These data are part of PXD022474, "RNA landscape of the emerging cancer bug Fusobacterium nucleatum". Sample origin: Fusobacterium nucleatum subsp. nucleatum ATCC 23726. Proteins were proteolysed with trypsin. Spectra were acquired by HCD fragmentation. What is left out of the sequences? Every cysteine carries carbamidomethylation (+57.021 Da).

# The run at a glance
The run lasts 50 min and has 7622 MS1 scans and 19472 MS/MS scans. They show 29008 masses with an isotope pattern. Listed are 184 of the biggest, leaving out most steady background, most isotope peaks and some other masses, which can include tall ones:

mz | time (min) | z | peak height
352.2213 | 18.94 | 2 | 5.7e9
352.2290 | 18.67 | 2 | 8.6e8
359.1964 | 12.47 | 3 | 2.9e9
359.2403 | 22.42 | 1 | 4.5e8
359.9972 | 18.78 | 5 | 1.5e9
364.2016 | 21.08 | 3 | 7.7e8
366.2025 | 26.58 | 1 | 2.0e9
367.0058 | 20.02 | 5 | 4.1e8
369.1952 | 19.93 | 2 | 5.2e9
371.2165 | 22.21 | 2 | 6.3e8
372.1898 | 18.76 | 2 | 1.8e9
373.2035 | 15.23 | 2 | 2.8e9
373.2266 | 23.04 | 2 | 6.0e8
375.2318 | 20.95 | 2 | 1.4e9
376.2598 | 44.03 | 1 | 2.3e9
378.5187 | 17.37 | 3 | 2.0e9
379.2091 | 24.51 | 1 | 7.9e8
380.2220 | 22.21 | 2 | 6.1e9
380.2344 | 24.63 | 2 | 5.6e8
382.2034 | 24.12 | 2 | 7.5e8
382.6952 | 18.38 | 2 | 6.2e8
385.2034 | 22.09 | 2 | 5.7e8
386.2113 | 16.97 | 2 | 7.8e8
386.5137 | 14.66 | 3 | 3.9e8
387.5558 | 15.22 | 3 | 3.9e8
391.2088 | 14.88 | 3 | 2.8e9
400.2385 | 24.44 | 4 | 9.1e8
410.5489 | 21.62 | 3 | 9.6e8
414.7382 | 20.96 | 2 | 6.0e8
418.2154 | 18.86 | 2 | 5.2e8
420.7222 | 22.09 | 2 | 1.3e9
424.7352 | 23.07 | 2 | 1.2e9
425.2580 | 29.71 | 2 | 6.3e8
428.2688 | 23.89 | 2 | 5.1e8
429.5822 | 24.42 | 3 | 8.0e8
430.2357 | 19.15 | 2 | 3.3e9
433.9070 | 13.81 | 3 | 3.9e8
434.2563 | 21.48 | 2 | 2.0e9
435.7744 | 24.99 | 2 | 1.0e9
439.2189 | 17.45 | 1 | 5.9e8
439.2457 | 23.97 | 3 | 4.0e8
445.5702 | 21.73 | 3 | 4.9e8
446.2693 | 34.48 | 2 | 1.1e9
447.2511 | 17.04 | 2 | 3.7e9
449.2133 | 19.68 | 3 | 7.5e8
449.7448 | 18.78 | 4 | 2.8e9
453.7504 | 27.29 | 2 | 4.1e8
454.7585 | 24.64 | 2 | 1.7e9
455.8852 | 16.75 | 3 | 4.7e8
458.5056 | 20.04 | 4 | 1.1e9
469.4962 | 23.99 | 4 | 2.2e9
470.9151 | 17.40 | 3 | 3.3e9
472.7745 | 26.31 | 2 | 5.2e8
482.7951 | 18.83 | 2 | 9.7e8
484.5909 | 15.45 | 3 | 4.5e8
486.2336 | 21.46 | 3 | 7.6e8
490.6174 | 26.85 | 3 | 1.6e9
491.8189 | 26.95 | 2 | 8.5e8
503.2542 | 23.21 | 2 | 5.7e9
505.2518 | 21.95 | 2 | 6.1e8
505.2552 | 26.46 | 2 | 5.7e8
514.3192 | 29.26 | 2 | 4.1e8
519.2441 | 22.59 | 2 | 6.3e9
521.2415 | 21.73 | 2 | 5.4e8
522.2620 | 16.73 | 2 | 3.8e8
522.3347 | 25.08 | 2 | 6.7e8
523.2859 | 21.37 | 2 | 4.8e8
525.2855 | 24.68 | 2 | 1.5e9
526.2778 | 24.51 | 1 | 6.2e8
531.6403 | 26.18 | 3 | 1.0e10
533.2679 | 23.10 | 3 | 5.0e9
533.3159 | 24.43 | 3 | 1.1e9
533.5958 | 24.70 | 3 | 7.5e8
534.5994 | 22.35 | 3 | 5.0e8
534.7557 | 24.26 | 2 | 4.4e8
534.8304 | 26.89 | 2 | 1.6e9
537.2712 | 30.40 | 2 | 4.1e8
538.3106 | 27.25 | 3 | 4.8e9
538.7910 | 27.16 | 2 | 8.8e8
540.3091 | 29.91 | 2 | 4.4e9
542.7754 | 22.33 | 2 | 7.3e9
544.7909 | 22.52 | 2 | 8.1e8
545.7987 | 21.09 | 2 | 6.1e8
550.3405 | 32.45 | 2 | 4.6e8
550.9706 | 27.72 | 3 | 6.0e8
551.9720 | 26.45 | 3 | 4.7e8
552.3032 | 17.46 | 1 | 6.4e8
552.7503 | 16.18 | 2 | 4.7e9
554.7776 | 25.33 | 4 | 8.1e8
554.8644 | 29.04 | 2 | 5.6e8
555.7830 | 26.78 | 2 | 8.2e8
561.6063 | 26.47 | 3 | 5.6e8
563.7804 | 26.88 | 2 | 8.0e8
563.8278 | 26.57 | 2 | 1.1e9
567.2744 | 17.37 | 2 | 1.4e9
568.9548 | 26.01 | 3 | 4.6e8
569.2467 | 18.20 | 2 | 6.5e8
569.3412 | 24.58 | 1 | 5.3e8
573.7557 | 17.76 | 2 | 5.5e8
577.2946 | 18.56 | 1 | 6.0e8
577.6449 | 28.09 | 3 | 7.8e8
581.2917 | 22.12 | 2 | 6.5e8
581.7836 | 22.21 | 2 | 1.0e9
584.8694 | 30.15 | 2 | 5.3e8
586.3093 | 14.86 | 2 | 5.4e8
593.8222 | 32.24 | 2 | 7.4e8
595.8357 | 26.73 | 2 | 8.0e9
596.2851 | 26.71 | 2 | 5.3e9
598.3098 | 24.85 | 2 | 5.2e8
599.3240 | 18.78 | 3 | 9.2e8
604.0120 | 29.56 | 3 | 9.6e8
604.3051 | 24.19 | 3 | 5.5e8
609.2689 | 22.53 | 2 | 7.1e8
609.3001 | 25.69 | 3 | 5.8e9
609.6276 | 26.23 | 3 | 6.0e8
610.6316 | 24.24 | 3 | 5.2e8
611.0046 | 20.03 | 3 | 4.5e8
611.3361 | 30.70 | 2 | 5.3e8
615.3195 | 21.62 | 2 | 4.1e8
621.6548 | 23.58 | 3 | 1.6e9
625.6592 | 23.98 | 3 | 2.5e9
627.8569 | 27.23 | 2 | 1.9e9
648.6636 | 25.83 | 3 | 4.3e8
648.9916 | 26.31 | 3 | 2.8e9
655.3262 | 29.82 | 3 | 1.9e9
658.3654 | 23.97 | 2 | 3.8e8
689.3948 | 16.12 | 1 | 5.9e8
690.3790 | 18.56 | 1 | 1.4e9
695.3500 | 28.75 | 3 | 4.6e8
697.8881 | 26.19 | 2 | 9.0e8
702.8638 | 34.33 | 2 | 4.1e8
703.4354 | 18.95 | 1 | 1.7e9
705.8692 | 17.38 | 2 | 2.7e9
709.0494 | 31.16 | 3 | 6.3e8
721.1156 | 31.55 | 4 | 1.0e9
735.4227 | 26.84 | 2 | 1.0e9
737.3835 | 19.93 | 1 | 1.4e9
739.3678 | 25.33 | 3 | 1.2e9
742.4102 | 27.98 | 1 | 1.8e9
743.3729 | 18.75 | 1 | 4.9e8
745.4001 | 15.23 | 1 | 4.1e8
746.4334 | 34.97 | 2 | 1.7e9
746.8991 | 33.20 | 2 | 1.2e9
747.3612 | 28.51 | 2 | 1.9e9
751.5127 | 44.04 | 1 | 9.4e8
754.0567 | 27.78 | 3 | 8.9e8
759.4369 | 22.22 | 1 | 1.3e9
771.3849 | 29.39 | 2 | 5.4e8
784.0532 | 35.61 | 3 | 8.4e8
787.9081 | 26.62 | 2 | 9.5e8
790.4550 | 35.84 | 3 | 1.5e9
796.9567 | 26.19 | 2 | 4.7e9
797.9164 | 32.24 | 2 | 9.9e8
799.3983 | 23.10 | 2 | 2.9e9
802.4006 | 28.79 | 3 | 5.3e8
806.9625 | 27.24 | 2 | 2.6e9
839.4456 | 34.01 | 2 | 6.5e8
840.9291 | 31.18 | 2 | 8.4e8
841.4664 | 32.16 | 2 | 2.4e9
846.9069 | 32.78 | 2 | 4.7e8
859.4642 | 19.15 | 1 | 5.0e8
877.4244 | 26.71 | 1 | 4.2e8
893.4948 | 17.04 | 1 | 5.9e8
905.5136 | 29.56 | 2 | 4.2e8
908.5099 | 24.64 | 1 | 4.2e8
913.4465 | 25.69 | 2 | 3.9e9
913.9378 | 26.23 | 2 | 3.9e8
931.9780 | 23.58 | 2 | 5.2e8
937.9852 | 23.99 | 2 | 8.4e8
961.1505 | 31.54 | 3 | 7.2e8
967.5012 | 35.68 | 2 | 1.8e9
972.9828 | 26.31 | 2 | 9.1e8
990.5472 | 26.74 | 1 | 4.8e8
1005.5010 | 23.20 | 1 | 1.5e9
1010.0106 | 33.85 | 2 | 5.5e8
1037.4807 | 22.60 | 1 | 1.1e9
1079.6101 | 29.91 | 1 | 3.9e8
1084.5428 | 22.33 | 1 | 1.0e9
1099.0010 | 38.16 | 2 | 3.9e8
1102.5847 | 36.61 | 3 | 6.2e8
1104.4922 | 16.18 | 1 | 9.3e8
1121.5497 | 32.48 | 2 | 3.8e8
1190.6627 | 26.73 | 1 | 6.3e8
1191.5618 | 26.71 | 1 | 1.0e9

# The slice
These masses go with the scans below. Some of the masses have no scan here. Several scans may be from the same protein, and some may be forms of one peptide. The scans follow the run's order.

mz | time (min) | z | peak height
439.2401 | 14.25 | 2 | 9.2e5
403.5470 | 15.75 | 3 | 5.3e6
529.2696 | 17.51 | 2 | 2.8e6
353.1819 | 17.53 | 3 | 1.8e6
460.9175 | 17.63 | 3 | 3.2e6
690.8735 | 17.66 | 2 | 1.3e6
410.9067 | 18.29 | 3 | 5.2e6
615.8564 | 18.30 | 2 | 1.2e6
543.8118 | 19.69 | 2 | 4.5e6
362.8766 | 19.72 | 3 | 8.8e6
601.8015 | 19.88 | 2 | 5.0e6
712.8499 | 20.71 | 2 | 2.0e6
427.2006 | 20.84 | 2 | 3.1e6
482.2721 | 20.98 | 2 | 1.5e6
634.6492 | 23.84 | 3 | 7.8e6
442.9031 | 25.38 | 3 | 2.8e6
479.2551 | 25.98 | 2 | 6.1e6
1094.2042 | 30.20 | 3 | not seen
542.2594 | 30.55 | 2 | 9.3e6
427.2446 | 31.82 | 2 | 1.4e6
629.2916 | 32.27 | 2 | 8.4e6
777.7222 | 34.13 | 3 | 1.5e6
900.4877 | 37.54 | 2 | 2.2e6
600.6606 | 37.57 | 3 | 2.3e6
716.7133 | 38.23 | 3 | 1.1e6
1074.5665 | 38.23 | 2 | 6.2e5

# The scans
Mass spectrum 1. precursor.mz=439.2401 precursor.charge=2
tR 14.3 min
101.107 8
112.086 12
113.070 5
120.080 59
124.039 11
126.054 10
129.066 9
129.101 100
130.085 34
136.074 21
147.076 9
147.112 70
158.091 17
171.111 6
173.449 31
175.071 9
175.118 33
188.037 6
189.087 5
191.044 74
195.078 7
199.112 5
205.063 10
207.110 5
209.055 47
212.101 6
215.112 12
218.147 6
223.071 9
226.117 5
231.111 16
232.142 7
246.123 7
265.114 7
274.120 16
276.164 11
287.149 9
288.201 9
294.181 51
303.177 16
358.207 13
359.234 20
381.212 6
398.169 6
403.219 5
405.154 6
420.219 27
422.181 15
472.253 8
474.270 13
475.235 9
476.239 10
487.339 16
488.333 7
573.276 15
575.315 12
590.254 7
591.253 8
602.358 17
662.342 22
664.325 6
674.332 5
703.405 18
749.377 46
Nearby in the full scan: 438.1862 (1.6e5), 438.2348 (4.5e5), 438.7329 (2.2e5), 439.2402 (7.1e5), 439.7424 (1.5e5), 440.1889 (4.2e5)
Peptide: KSSTDAIR, probability 99%
Fragment matches: a1 (101.107); immonium R-NH3 (112.086); y1-NH3 (158.091); y1 (175.118); y2 (288.201); y3 (359.234); y4 (474.270); y5 (575.315); y6 (662.342); y7 (749.377)

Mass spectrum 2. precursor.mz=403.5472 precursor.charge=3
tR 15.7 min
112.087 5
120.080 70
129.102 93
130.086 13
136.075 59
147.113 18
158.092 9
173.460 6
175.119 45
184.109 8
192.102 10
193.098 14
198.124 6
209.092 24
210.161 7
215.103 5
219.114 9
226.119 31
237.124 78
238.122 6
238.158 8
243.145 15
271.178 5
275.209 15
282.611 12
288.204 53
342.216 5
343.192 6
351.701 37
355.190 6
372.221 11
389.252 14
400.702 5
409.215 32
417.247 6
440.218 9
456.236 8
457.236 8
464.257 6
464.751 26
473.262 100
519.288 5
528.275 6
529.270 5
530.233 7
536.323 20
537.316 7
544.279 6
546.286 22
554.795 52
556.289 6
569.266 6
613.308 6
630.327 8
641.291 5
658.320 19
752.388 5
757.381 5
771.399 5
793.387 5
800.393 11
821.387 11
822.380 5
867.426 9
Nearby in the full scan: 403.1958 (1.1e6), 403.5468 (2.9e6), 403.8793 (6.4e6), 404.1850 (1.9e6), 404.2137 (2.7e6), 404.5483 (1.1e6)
Peptide: NKVDSEFNKK, probability 99%
Fragment matches: immonium F (120.080); y1-H2O (129.102); y1-NH3 (130.086); y1 (147.113); b2-NH3 (226.119); b2 (243.145); y2 (275.209); b3 (342.216); y3-NH3 (372.221); y3 (389.252); b4-NH3 (440.218); b4 (457.236); y4-NH3 (519.288); y4 (536.323); b5 (544.279); y6 (752.388); y7 (867.426)

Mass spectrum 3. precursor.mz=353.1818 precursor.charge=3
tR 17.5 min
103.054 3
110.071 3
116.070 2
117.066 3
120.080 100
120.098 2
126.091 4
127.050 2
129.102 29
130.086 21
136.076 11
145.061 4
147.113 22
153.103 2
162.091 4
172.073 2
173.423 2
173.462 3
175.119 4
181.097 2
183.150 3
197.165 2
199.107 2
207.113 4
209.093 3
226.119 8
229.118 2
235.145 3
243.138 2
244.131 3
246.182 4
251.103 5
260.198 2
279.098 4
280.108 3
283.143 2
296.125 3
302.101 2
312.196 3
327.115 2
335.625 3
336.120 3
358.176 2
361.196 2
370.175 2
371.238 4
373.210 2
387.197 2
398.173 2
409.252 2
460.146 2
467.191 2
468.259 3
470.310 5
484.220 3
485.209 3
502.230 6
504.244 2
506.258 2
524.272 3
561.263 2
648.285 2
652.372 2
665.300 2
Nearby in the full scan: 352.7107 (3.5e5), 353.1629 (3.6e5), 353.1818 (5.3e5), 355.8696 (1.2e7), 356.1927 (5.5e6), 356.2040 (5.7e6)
Peptide: FSGNKDYVK, probability 95%
Fragment matches: internal SG-CO (117.066); immonium F (120.080); internal SG-H2O (127.050); y1-H2O (129.102); y1-NH3 (130.086); immonium Y (136.076); internal SG (145.061); y1 (147.113); internal GN (172.073); a2 (207.113); internal KD (244.131); y2 (246.182); internal DY-CO (251.103); internal DY (279.098); internal NKD (358.176); internal SGNK (387.197); b7-NH3^2 (398.173); y3 (409.252); y4-H2O (506.258); y4 (524.272); y5 (652.372)

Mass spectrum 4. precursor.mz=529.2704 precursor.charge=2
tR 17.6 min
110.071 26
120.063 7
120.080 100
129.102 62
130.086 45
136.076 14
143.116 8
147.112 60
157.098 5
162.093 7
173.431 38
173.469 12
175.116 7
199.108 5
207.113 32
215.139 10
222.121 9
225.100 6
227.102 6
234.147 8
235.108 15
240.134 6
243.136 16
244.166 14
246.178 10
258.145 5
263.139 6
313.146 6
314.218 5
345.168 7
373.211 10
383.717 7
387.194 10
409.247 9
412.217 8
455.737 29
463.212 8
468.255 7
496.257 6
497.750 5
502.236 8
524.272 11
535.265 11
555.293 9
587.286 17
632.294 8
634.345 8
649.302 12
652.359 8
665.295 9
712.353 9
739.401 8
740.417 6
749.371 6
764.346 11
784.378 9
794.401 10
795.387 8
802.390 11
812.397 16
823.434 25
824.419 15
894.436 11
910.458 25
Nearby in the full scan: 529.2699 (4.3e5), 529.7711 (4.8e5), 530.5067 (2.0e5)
Same neutral mass as scan 3, in a different charge state and at about the same time. Recurring here: that scan's y1, y2, y3, y4 and y5.
Peptide: FSGNKDYVK, probability 99%
Fragment matches: immonium F (120.080); y1-H2O (129.102); y1-NH3 (130.086); immonium Y (136.076); y1 (147.112); a2 (207.113); b2 (235.108); y2 (246.178); internal YV (263.139); y3 (409.247); y7^2 (412.217); y8^2 (455.737); y4 (524.272); y5-H2O (634.345); b6 (649.302); y5 (652.359); y6-NH3 (749.371); y7 (823.434); y8 (910.458)

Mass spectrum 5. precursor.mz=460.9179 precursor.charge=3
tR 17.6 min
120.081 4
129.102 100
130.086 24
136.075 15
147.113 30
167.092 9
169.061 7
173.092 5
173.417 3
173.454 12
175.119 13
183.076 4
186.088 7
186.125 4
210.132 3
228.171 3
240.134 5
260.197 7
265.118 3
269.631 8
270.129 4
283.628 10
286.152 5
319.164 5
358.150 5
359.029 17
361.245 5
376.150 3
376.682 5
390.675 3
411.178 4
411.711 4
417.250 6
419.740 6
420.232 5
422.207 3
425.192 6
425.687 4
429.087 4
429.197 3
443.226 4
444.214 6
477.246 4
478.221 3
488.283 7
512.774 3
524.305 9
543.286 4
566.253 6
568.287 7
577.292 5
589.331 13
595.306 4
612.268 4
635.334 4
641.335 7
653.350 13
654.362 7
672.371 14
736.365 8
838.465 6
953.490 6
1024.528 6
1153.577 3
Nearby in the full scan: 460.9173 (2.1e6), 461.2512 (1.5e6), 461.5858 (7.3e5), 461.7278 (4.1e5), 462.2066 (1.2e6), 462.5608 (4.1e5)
Peptide: VKEADGKEYTIK, probability 99%
Fragment matches: y1-H2O (129.102); y1-NH3 (130.086); immonium Y (136.075); y1 (147.113); b2 (228.171); y2 (260.197); y3 (361.245); y7^2 (419.740); y8^2 (477.246); y9^2 (512.774); y4 (524.305); b5 (543.286); y10-H2O^2 (568.287); y10^2 (577.292); y5-H2O (635.334); y11^2 (641.335); y5 (653.350); y7 (838.465); y8 (953.490); y9 (1024.528); y10 (1153.577)

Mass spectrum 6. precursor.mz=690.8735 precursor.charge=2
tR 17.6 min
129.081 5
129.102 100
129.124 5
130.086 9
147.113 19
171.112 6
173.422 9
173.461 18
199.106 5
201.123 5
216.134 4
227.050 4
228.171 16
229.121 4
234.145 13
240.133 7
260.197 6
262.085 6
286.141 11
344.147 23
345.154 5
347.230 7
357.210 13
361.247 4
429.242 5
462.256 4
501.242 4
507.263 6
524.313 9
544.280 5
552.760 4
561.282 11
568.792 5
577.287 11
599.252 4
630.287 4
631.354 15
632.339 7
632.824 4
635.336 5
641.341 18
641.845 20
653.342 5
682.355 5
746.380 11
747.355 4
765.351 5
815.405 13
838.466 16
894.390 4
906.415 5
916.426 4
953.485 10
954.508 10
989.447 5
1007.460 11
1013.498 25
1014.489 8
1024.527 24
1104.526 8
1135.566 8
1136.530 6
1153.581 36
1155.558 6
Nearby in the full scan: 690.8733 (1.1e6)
The same neutral mass as scan 5, at another charge and at about the same time. The peaks in common include that scan's y4, y5, y7, y8, y9, y10, y10^2 and y11^2.
Peptide: VKEADGKEYTIK, probability 99%
Fragment matches: y1-H2O (129.102); y1-NH3 (130.086); y1 (147.113); b2 (228.171); y2 (260.197); b3 (357.210); y3 (361.247); y4 (524.313); b10-NH3^2 (552.760); b10^2 (561.282); y10^2 (577.287); y11-H2O^2 (632.339); y11-NH3^2 (632.824); y5-H2O (635.336); y11^2 (641.341); y11^2 13C (641.845); y5 (653.342); precursor-NH3^2 (682.355); y7 (838.466); y8 (953.485); y9 (1024.527); b10-NH3 (1104.526); y10-H2O (1135.566); y10-NH3 (1136.530); y10 (1153.581)

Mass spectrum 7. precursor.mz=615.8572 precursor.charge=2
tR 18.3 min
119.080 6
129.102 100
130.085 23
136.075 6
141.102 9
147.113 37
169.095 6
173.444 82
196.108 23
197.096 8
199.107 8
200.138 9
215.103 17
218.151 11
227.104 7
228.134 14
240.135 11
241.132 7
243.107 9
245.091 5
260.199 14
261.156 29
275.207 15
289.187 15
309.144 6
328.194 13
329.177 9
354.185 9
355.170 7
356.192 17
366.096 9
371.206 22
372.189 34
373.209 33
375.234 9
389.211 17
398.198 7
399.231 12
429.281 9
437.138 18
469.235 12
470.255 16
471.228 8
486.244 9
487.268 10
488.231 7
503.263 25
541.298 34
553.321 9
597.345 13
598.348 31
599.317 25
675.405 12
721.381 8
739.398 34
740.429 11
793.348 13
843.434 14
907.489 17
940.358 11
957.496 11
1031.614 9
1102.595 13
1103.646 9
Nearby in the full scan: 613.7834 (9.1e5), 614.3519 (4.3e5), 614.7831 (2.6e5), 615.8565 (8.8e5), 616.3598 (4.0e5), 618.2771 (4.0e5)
Peptide: KAENIASEIKK, probability 90%
Fragment matches: y1-H2O (129.102); y1-NH3 (130.085); y1 (147.113); b2 (200.138); y2 (275.207); b3 (329.177); y6 (675.405); b8 (843.434); y10 (1102.595)

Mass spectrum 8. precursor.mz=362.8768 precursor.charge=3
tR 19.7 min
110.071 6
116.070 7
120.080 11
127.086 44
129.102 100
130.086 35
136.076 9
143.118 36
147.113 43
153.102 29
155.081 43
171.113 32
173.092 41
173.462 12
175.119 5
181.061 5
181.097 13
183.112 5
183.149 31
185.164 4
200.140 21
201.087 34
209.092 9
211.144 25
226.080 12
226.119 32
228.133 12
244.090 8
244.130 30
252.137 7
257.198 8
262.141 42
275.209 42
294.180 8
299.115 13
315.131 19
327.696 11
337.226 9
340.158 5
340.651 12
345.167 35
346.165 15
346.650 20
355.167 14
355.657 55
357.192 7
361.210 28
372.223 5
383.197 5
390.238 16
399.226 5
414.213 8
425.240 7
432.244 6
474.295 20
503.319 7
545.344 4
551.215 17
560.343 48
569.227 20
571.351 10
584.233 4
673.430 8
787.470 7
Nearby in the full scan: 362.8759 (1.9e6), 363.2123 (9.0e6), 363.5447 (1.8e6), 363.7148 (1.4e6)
Peptide: VAENIGLDKK, probability 99%
Fragment matches: y1-H2O (129.102); y1-NH3 (130.086); a2 (143.118); y1 (147.113); b2-H2O (153.102); b2 (171.113); y2-H2O (257.198); y2 (275.209); internal AEN (315.131); y3-H2O (372.223); y3 (390.238); internal IGLD (399.226); y4 (503.319); y5 (560.343); y6 (673.430); y7 (787.470)

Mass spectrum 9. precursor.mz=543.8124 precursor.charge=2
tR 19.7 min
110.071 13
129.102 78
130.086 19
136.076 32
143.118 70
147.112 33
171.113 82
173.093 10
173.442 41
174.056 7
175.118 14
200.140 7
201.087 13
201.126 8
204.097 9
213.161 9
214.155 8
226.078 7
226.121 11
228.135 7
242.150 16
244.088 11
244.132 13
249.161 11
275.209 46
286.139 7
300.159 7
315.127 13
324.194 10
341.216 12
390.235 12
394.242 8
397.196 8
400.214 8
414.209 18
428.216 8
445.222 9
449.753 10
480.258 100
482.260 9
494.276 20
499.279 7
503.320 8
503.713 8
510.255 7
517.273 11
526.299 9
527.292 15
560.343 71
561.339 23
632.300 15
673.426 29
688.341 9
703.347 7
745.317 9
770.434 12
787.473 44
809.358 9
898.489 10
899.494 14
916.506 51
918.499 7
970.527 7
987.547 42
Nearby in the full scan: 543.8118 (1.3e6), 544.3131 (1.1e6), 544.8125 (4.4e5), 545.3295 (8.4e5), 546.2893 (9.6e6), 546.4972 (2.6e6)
Same neutral mass as scan 8, at another charge and at about the same time. The peaks in common include that scan's b2, y1, y2, y3, y4, y5, y6 and y7.
Peptide: VAENIGLDKK, probability 99%
Fragment matches: y1-H2O (129.102); y1-NH3 (130.086); a2 (143.118); y1 (147.112); b2 (171.113); internal AE-CO (173.093); internal NI-CO (200.140); internal AE (201.087); internal NI (228.135); y2 (275.209); internal GLD (286.139); b3 (300.159); y3 (390.235); y7^2 (394.242); internal AENI (428.216); y8-H2O^2 (449.753); y9^2 (494.276); y4 (503.320); b5-NH3 (510.255); b5 (527.292); y5 (560.343); y6 (673.426); y7-NH3 (770.434); y7 (787.473); y8-H2O (898.489); y8-NH3 (899.494); y8 (916.506); y9-NH3 (970.527); y9 (987.547)

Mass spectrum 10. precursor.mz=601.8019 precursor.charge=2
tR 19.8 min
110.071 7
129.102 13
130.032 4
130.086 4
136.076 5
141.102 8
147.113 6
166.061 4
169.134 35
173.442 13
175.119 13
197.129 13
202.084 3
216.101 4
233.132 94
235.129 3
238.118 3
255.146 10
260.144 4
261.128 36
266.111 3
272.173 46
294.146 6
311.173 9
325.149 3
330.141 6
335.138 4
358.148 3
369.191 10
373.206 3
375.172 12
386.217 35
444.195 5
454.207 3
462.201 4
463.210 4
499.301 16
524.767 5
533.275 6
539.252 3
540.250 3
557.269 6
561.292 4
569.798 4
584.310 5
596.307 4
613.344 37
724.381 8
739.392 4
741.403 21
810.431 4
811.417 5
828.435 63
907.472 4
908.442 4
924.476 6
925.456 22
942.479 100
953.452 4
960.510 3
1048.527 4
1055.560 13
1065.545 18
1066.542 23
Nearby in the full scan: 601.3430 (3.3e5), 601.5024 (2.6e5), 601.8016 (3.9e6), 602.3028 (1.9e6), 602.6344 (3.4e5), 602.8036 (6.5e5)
Peptide: M[+15.9949]LNSQNINPR, probability 99%
Fragment matches: y1 (175.119); b2-CH4SO (197.129); internal NS (202.084); a2 (233.132); y2-NH3 (255.146); b2 (261.128); y2 (272.173); b3-CH4SO (311.173); internal NSQ (330.141); b3-NH3 (358.148); y3-NH3 (369.191); b3 (375.172); y3 (386.217); b4-H2O (444.195); b4 (462.201); y4 (499.301); y5 (613.344); y6-NH3 (724.381); y6 (741.403); y7-H2O (810.431); y7 (828.435); y8-H2O (924.476); y8-NH3 (925.456); y8 (942.479); y9 (1055.560)

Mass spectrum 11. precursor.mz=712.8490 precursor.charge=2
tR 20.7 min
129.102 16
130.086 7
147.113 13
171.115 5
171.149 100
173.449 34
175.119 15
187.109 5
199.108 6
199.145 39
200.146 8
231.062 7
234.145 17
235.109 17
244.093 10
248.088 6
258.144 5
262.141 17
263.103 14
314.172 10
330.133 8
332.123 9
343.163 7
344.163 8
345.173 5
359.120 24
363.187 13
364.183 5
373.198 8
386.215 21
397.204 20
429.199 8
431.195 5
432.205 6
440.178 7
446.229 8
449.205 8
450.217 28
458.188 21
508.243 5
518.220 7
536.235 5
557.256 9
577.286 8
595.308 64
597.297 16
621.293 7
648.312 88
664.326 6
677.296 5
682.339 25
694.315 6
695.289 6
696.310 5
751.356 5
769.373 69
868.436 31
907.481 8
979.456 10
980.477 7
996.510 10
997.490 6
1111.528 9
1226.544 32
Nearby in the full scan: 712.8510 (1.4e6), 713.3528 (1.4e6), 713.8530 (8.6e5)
Peptide: VVDDQVSSPTYSK, probability 99%
Fragment matches: y1-H2O (129.102); y1-NH3 (130.086); y1 (147.113); a2 (171.149); internal VS (187.109); internal PT (199.108); b2 (199.145); b2 13C (200.146); internal DD (231.062); y2 (234.145); internal DQ (244.093); b3 (314.172); internal DQV (343.163); internal DDQ (359.120); y3 (397.204); b4 (429.199); internal SPTY (449.205); internal VDDQ (458.188); b5 (557.256); y5 (595.308); y6-H2O (664.326); y6 (682.339); y7-H2O (751.356); y7 (769.373); y8 (868.436); y9 (996.510); y10 (1111.528); y11 (1226.544)

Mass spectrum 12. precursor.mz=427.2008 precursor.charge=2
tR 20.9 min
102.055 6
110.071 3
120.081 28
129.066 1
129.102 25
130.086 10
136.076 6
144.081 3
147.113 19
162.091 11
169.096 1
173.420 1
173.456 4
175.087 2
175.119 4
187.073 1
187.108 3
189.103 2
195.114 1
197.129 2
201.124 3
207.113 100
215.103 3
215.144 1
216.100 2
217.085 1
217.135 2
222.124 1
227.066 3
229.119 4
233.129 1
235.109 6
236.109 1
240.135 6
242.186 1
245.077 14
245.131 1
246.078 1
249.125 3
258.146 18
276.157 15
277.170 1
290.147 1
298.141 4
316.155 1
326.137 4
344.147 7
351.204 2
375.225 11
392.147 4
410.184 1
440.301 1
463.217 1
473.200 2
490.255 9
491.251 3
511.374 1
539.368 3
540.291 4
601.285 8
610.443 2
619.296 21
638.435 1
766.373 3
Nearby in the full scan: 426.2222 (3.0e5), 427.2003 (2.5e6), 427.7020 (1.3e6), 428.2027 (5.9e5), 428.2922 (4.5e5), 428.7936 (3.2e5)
Peptide: SFEDVEK, probability 95%
Fragment matches: immonium E (102.055); immonium F (120.081); y1-H2O (129.102); y1-NH3 (130.086); y1 (147.113); internal DV-CO (187.108); internal VE-CO (201.124); a2 (207.113); internal DV (215.103); internal ED-H2O (227.066); internal VE (229.119); b2 (235.109); internal ED (245.077); y2-H2O (258.146); y2 (276.157); internal EDV-H2O (326.137); internal EDV (344.147); y3 (375.225); internal FED (392.147); y4 (490.255); y5-H2O (601.285); y5 (619.296)

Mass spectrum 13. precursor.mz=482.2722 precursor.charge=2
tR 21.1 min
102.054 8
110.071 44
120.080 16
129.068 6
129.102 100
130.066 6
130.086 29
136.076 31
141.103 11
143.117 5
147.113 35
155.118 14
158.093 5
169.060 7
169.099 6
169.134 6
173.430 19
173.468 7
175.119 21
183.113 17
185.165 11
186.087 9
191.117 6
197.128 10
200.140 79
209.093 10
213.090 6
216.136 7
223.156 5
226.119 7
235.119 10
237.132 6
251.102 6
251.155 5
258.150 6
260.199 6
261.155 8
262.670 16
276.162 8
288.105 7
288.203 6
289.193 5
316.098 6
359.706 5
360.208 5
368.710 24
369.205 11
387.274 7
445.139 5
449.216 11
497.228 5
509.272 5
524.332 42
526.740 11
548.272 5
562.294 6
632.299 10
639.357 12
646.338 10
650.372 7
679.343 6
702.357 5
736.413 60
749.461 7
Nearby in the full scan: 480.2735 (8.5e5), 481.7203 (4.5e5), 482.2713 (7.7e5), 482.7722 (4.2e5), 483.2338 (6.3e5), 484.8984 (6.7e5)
Peptide: NIPDHVIR, probability 99%
Fragment matches: immonium H (110.071); y1-NH3 (158.093); y1 (175.119); a2 (200.140); y4^2 (262.670); y2 (288.203); y6-H2O^2 (359.706); y6^2 (368.710); y3 (387.274); internal PDHV (449.216); y4 (524.332); y5 (639.357); y6 (736.413)

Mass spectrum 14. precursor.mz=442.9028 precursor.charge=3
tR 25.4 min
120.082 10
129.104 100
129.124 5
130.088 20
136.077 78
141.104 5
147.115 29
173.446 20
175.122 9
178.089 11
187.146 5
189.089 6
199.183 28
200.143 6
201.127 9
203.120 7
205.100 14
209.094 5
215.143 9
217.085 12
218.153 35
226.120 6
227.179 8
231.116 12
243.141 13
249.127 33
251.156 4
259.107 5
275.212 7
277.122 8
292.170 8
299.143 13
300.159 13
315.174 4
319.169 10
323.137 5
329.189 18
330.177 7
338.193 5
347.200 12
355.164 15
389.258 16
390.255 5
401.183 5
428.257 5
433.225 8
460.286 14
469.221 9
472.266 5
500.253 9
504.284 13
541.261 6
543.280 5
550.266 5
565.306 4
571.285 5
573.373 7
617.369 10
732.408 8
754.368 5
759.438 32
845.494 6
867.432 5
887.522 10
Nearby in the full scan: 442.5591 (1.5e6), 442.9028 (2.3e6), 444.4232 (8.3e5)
Peptide: unidentified

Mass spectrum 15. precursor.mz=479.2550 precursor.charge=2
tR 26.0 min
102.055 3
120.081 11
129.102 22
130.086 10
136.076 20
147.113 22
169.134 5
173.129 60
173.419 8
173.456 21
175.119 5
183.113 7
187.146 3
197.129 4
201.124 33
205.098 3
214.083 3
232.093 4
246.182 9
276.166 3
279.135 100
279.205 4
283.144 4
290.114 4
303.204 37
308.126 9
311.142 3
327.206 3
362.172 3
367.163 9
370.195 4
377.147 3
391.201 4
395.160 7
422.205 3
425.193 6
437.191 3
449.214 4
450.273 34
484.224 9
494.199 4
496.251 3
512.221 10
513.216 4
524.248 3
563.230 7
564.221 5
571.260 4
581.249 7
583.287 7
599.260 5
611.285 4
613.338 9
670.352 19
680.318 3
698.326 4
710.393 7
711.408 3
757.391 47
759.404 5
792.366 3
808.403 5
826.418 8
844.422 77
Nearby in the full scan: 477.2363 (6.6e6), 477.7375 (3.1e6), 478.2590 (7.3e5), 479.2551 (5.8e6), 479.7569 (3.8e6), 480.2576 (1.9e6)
Peptide: ISSGYFGVK, probability 99%
Fragment matches: immonium F (120.081); y1-H2O (129.102); y1-NH3 (130.086); immonium Y (136.076); y1 (147.113); a2 (173.129); b2-H2O (183.113); b2 (201.124); internal FG (205.098); internal SSG-H2O (214.083); internal SSG (232.093); y2 (246.182); internal YF-CO (283.144); internal SGY-H2O (290.114); y3 (303.204); internal SGY (308.126); internal YF (311.142); y7-H2O^2 (370.195); internal SSGY (395.160); y4 (450.273); y5 (613.338); y6 (670.352); y7 (757.391); y8-H2O (826.418); y8 (844.422)

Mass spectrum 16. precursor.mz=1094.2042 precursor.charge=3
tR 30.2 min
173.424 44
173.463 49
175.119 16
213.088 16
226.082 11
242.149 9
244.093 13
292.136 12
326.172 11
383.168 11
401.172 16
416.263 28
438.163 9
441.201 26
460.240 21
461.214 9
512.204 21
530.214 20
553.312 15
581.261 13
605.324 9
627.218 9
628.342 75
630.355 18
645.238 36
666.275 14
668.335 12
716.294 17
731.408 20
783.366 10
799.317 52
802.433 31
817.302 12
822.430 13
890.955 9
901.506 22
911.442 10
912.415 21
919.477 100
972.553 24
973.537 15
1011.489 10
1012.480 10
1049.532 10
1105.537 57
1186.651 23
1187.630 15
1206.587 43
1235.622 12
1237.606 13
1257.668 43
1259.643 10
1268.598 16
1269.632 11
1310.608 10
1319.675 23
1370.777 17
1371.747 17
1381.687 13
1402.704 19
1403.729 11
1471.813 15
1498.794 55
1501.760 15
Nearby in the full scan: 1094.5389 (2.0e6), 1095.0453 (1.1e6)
Peptide: no peptide assigned

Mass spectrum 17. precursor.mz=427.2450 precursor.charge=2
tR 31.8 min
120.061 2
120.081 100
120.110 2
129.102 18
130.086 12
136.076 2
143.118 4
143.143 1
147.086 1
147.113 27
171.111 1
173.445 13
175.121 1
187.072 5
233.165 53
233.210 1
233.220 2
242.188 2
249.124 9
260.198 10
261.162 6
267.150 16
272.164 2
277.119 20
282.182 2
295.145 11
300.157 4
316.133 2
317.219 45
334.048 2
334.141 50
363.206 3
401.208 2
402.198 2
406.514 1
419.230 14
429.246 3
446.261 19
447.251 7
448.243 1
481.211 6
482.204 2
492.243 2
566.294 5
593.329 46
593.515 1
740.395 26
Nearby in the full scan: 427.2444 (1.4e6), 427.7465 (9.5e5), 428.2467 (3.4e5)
Peptide: LFFEGLK, probability 99%
Fragment matches: immonium F (120.081); y1-H2O (129.102); y1-NH3 (130.086); y1 (147.113); internal EG (187.072); a2 (233.165); y2-H2O (242.188); internal FE-CO (249.124); y2 (260.198); b2 (261.162); internal FF-CO (267.150); internal FE (277.119); internal FF (295.145); internal EGL (300.157); y3 (317.219); internal FEG (334.141); y4 (446.261); internal FFEG (481.211); y5 (593.329); y6 (740.395)

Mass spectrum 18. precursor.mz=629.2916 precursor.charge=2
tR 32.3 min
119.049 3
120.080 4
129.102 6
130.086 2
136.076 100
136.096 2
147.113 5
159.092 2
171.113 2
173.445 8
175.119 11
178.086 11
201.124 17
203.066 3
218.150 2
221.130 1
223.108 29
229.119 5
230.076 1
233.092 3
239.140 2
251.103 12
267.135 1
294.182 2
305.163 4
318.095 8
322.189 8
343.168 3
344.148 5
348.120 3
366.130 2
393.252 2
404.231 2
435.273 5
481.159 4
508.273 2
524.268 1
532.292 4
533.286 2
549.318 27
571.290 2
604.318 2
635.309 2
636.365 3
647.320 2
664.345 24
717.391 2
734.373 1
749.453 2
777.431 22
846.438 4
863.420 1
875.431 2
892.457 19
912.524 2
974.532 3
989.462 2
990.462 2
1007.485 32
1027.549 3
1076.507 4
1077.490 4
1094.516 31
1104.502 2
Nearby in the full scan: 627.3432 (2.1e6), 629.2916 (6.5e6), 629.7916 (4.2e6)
Peptide: YSDDLDNLFR, probability 99%
Fragment matches: immonium F (120.080); immonium Y (136.076); y1 (175.119); internal SD (203.066); a2 (223.108); internal DN (230.076); b2-H2O (233.092); b2 (251.103); y2-NH3 (305.163); internal SDD (318.095); y2 (322.189); b3-H2O (348.120); b3 (366.130); y3 (435.273); b4 (481.159); y4-NH3 (532.292); y4 (549.318); y5-NH3 (647.320); y5 (664.345); y6 (777.431); y7-NH3 (875.431); y7 (892.457); y8-NH3 (990.462); y8 (1007.485); y9-H2O (1076.507); y9-NH3 (1077.490); y9 (1094.516)
Looks chimeric with: DIDYLKDVFK [z=2] - y1 (147.113); b2 (229.119); y2 (294.182); b3 (344.148); y3 (393.252); b7 (863.420); y7 (912.524); y8 (1027.549)

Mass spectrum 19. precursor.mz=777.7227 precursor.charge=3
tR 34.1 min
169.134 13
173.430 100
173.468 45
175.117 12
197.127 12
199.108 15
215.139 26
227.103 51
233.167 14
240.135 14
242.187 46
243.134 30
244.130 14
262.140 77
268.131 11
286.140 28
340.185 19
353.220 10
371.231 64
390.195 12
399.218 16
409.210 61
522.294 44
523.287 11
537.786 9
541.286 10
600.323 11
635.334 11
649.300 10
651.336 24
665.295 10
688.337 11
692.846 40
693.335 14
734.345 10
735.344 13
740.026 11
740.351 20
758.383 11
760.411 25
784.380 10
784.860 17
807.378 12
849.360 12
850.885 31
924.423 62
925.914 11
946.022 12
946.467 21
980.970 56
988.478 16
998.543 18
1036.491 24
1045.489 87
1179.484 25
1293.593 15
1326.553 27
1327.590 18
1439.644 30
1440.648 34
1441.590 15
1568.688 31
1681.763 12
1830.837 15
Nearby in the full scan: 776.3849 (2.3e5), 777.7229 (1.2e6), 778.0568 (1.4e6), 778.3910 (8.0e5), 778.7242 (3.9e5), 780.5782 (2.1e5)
Peptide: LKELFSNDDRDSFLELFDK, probability 99%
Fragment matches: internal EL-CO (215.139); b2 (242.187); internal EL (243.134); y2-H2O (244.130); y2 (262.140); b3-H2O (353.220); b3 (371.231); y3 (409.210); y4 (522.294); y10^2 (635.334); y5 (651.336); y11^2 (692.846); y18^3 (740.026); b13^2 (784.380); y13^2 (807.378); y14^2 (850.885); y15^2 (924.423); y16^2 (980.970); y17-H2O^2 (1036.491); y17^2 (1045.489); y15-NH3 (1830.837)

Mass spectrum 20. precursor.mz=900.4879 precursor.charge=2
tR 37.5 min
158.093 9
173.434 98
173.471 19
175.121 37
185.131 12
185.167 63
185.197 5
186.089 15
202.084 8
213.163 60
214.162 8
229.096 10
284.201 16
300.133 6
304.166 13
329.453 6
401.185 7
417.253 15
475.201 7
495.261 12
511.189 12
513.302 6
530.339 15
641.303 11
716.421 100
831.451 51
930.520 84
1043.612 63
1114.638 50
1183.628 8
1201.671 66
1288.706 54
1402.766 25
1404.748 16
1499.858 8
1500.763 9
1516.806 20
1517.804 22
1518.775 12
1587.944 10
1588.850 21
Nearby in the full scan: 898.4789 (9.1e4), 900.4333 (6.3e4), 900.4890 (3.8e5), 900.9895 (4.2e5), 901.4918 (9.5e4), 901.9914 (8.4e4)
Peptide: VLANNSSAIVDWLIER, probability 99%
Fragment matches: y1-NH3 (158.093); y1 (175.121); internal LA (185.131); a2 (185.167); internal AN (186.089); internal NS (202.084); b2 (213.163); internal NN (229.096); b3 (284.201); internal ANN (300.133); y2 (304.166); internal VDW (401.185); y3 (417.253); b5-NH3 (495.261); y4 (530.339); y5 (716.421); y6 (831.451); y7 (930.520); y8 (1043.612); y9 (1114.638); y10 (1201.671); y11 (1288.706); y12 (1402.766); y13 (1516.806); y13 13C (1517.804)

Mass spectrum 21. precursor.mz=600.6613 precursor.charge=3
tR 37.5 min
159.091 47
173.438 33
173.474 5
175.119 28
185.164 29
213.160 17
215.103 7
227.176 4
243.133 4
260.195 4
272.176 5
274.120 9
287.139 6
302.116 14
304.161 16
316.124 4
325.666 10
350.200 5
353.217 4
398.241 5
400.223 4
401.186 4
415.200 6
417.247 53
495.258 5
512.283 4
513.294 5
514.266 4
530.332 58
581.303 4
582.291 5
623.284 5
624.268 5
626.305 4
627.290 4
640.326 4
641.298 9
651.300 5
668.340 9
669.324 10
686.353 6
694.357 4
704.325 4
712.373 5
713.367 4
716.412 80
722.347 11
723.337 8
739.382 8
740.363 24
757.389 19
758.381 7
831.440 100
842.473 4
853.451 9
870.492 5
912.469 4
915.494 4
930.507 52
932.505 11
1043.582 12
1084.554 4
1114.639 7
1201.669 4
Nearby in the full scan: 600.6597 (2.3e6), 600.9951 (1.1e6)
The same neutral mass as scan 20, in a different charge state and at about the same time. Recurring here: scan 20's y2, y3, y4, y5, y6, y7, y9 and y10.
Peptide: VLANNSSAIVDWLIER, probability 99%
Fragment matches: immonium W (159.091); y1 (175.119); a2 (185.164); b2 (213.160); internal VD (215.103); internal LI (227.176); internal IE (243.133); internal DW-CO (274.120); y2-NH3 (287.139); internal DW (302.116); y2 (304.161); internal NNS (316.124); y5-NH3^2 (350.200); b4 (398.241); y3-NH3 (400.223); internal VDW (401.186); internal DWL (415.200); y3 (417.247); b5-NH3 (495.258); b5 (512.283); y4-NH3 (513.294); internal IVDW (514.266); y4 (530.332); b6-H2O (581.303); b6-NH3 (582.291); b7-H2O (668.340); b7-NH3 (669.324); b7 (686.353); y5 (716.412); b8-H2O (739.382); b8-NH3 (740.363); b8 (757.389); y6 (831.440); b9-NH3 (853.451); y7 (930.507); y8 (1043.582); b11 (1084.554); y9 (1114.639); y10 (1201.669)

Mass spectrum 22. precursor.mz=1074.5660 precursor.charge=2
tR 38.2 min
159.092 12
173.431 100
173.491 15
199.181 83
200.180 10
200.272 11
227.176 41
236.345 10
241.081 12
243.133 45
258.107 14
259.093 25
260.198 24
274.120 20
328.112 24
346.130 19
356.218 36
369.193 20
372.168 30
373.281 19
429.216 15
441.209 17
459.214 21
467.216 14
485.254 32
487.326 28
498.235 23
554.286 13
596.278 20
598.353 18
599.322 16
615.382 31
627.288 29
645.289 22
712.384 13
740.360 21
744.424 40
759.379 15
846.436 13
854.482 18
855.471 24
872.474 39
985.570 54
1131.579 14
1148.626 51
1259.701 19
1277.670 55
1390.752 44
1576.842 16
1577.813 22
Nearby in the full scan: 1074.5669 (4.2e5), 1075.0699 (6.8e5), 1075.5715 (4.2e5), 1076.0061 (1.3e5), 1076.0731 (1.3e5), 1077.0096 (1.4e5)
Peptide: ILEESWLEYLQEQNILK, probability 99%
Fragment matches: immonium W (159.092); a2 (199.181); b2 (227.176); internal EE-H2O (241.081); internal LE (243.133); internal QE (258.107); internal EE (259.093); y2 (260.198); internal SW (274.120); b3 (356.218); y3 (373.281); internal WLE (429.216); b4 (485.254); y4 (487.326); b5-H2O (554.286); y5-NH3 (598.353); y5 (615.382); b6-H2O (740.360); y6 (744.424); y7-H2O (854.482); y7-NH3 (855.471); y7 (872.474); y8 (985.570); y9 (1148.626); y10 (1277.670); y11 (1390.752); y12 (1576.842)

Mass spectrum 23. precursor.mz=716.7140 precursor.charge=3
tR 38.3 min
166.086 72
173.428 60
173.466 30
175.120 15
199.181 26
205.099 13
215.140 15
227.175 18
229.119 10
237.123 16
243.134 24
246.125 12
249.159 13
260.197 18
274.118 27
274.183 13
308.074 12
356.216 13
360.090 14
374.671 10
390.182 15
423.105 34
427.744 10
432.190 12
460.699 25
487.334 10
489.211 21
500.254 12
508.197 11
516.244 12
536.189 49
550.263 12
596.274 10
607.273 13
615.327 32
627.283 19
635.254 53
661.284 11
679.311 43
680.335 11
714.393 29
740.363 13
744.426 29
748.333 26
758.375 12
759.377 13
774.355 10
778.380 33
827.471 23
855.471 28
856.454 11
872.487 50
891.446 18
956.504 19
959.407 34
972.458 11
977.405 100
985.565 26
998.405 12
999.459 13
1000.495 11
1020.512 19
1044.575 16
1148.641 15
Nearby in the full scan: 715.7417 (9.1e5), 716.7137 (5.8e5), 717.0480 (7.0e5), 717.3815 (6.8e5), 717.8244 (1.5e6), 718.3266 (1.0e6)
The same neutral mass as scan 22, at another charge and at about the same time. Recurring here: scan 22's b2, b3, y2, y6, y7, y8 and y9.
Peptide: ILEESWLEYLQEQNILK, probability 99%
Fragment matches: a2 (199.181); b2 (227.175); y2 (260.197); b3 (356.216); y7-H2O^2 (427.744); b6-H2O (740.363); y6 (744.426); b6 (758.375); y7-NH3 (855.471); y7 (872.487); y8 (985.565); b8 (1000.495); y9 (1148.641)

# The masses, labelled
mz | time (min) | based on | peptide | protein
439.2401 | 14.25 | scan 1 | KSSTDAIR | HipA domain protein (D5RDG5)
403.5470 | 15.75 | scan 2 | NKVDSEFNKK | Urocanate reductase (D5RE27)
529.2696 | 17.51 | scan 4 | FSGNKDYVK | sbcD
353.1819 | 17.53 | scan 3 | FSGNKDYVK | sbcD
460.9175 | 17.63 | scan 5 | VKEADGKEYTIK | Urocanate reductase (D5RE27)
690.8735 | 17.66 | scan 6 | VKEADGKEYTIK | Urocanate reductase (D5RE27)
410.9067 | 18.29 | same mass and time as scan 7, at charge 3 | KAENIASEIKK | HipA domain protein (D5RDG5)
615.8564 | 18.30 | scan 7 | KAENIASEIKK | HipA domain protein (D5RDG5)
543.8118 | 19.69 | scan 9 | VAENIGLDKK | HipA domain protein (D5RDG5)
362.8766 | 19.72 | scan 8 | VAENIGLDKK | HipA domain protein (D5RDG5)
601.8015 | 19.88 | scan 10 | M[+15.9949]LNSQNINPR | HipA domain protein (D5RDG5)
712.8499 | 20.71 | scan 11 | VVDDQVSSPTYSK | rfbD
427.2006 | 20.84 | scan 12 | SFEDVEK | HipA domain protein (D5RDG5)
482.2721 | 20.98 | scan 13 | NIPDHVIR | aspC
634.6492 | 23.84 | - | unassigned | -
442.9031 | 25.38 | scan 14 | unassigned | -
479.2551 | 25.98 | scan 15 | ISSGYFGVK | HipA domain protein (D5RDG5)
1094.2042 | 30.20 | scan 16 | unassigned | -
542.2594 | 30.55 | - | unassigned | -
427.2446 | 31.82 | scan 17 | LFFEGLK | aspC
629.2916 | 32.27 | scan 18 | YSDDLDNLFR | HipA domain protein (D5RDG5)
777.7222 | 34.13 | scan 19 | LKELFSNDDRDSFLELFDK | sbcD
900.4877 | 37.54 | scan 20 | VLANNSSAIVDWLIER | Urocanate reductase (D5RE27)
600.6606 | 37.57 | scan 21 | VLANNSSAIVDWLIER | Urocanate reductase (D5RE27)
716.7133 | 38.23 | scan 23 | ILEESWLEYLQEQNILK | sbcD
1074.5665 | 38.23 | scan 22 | ILEESWLEYLQEQNILK | sbcD

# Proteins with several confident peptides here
- Scans 1, 7, 8, 9, 10, 12, 15 and 18: 7 peptides of HipA domain protein (HMPREF0397_1250, D5RDG5). These scans cover residues 84-93, 145-154, 216-224, 230-237, 272-278 and 347-367 of its 381 residues.
- Scans 2, 5, 6, 20 and 21: 3 peptides of Urocanate reductase (HMPREF0397_1462, D5RE27). These scans cover residues 218-233, 300-311 and 479-488 of its 577 residues.
- Scans 3, 4, 19, 22 and 23: 3 peptides of Ser/Thr phosphatase family protein (sbcD, D5RFU6). These scans cover residues 15-23, 95-111 and 361-379 of its 388 residues.
- Scans 13 and 17: 2 peptides of Aminotransferase (aspC, D5RCE4). These scans cover residues 47-61 of its 396 residues.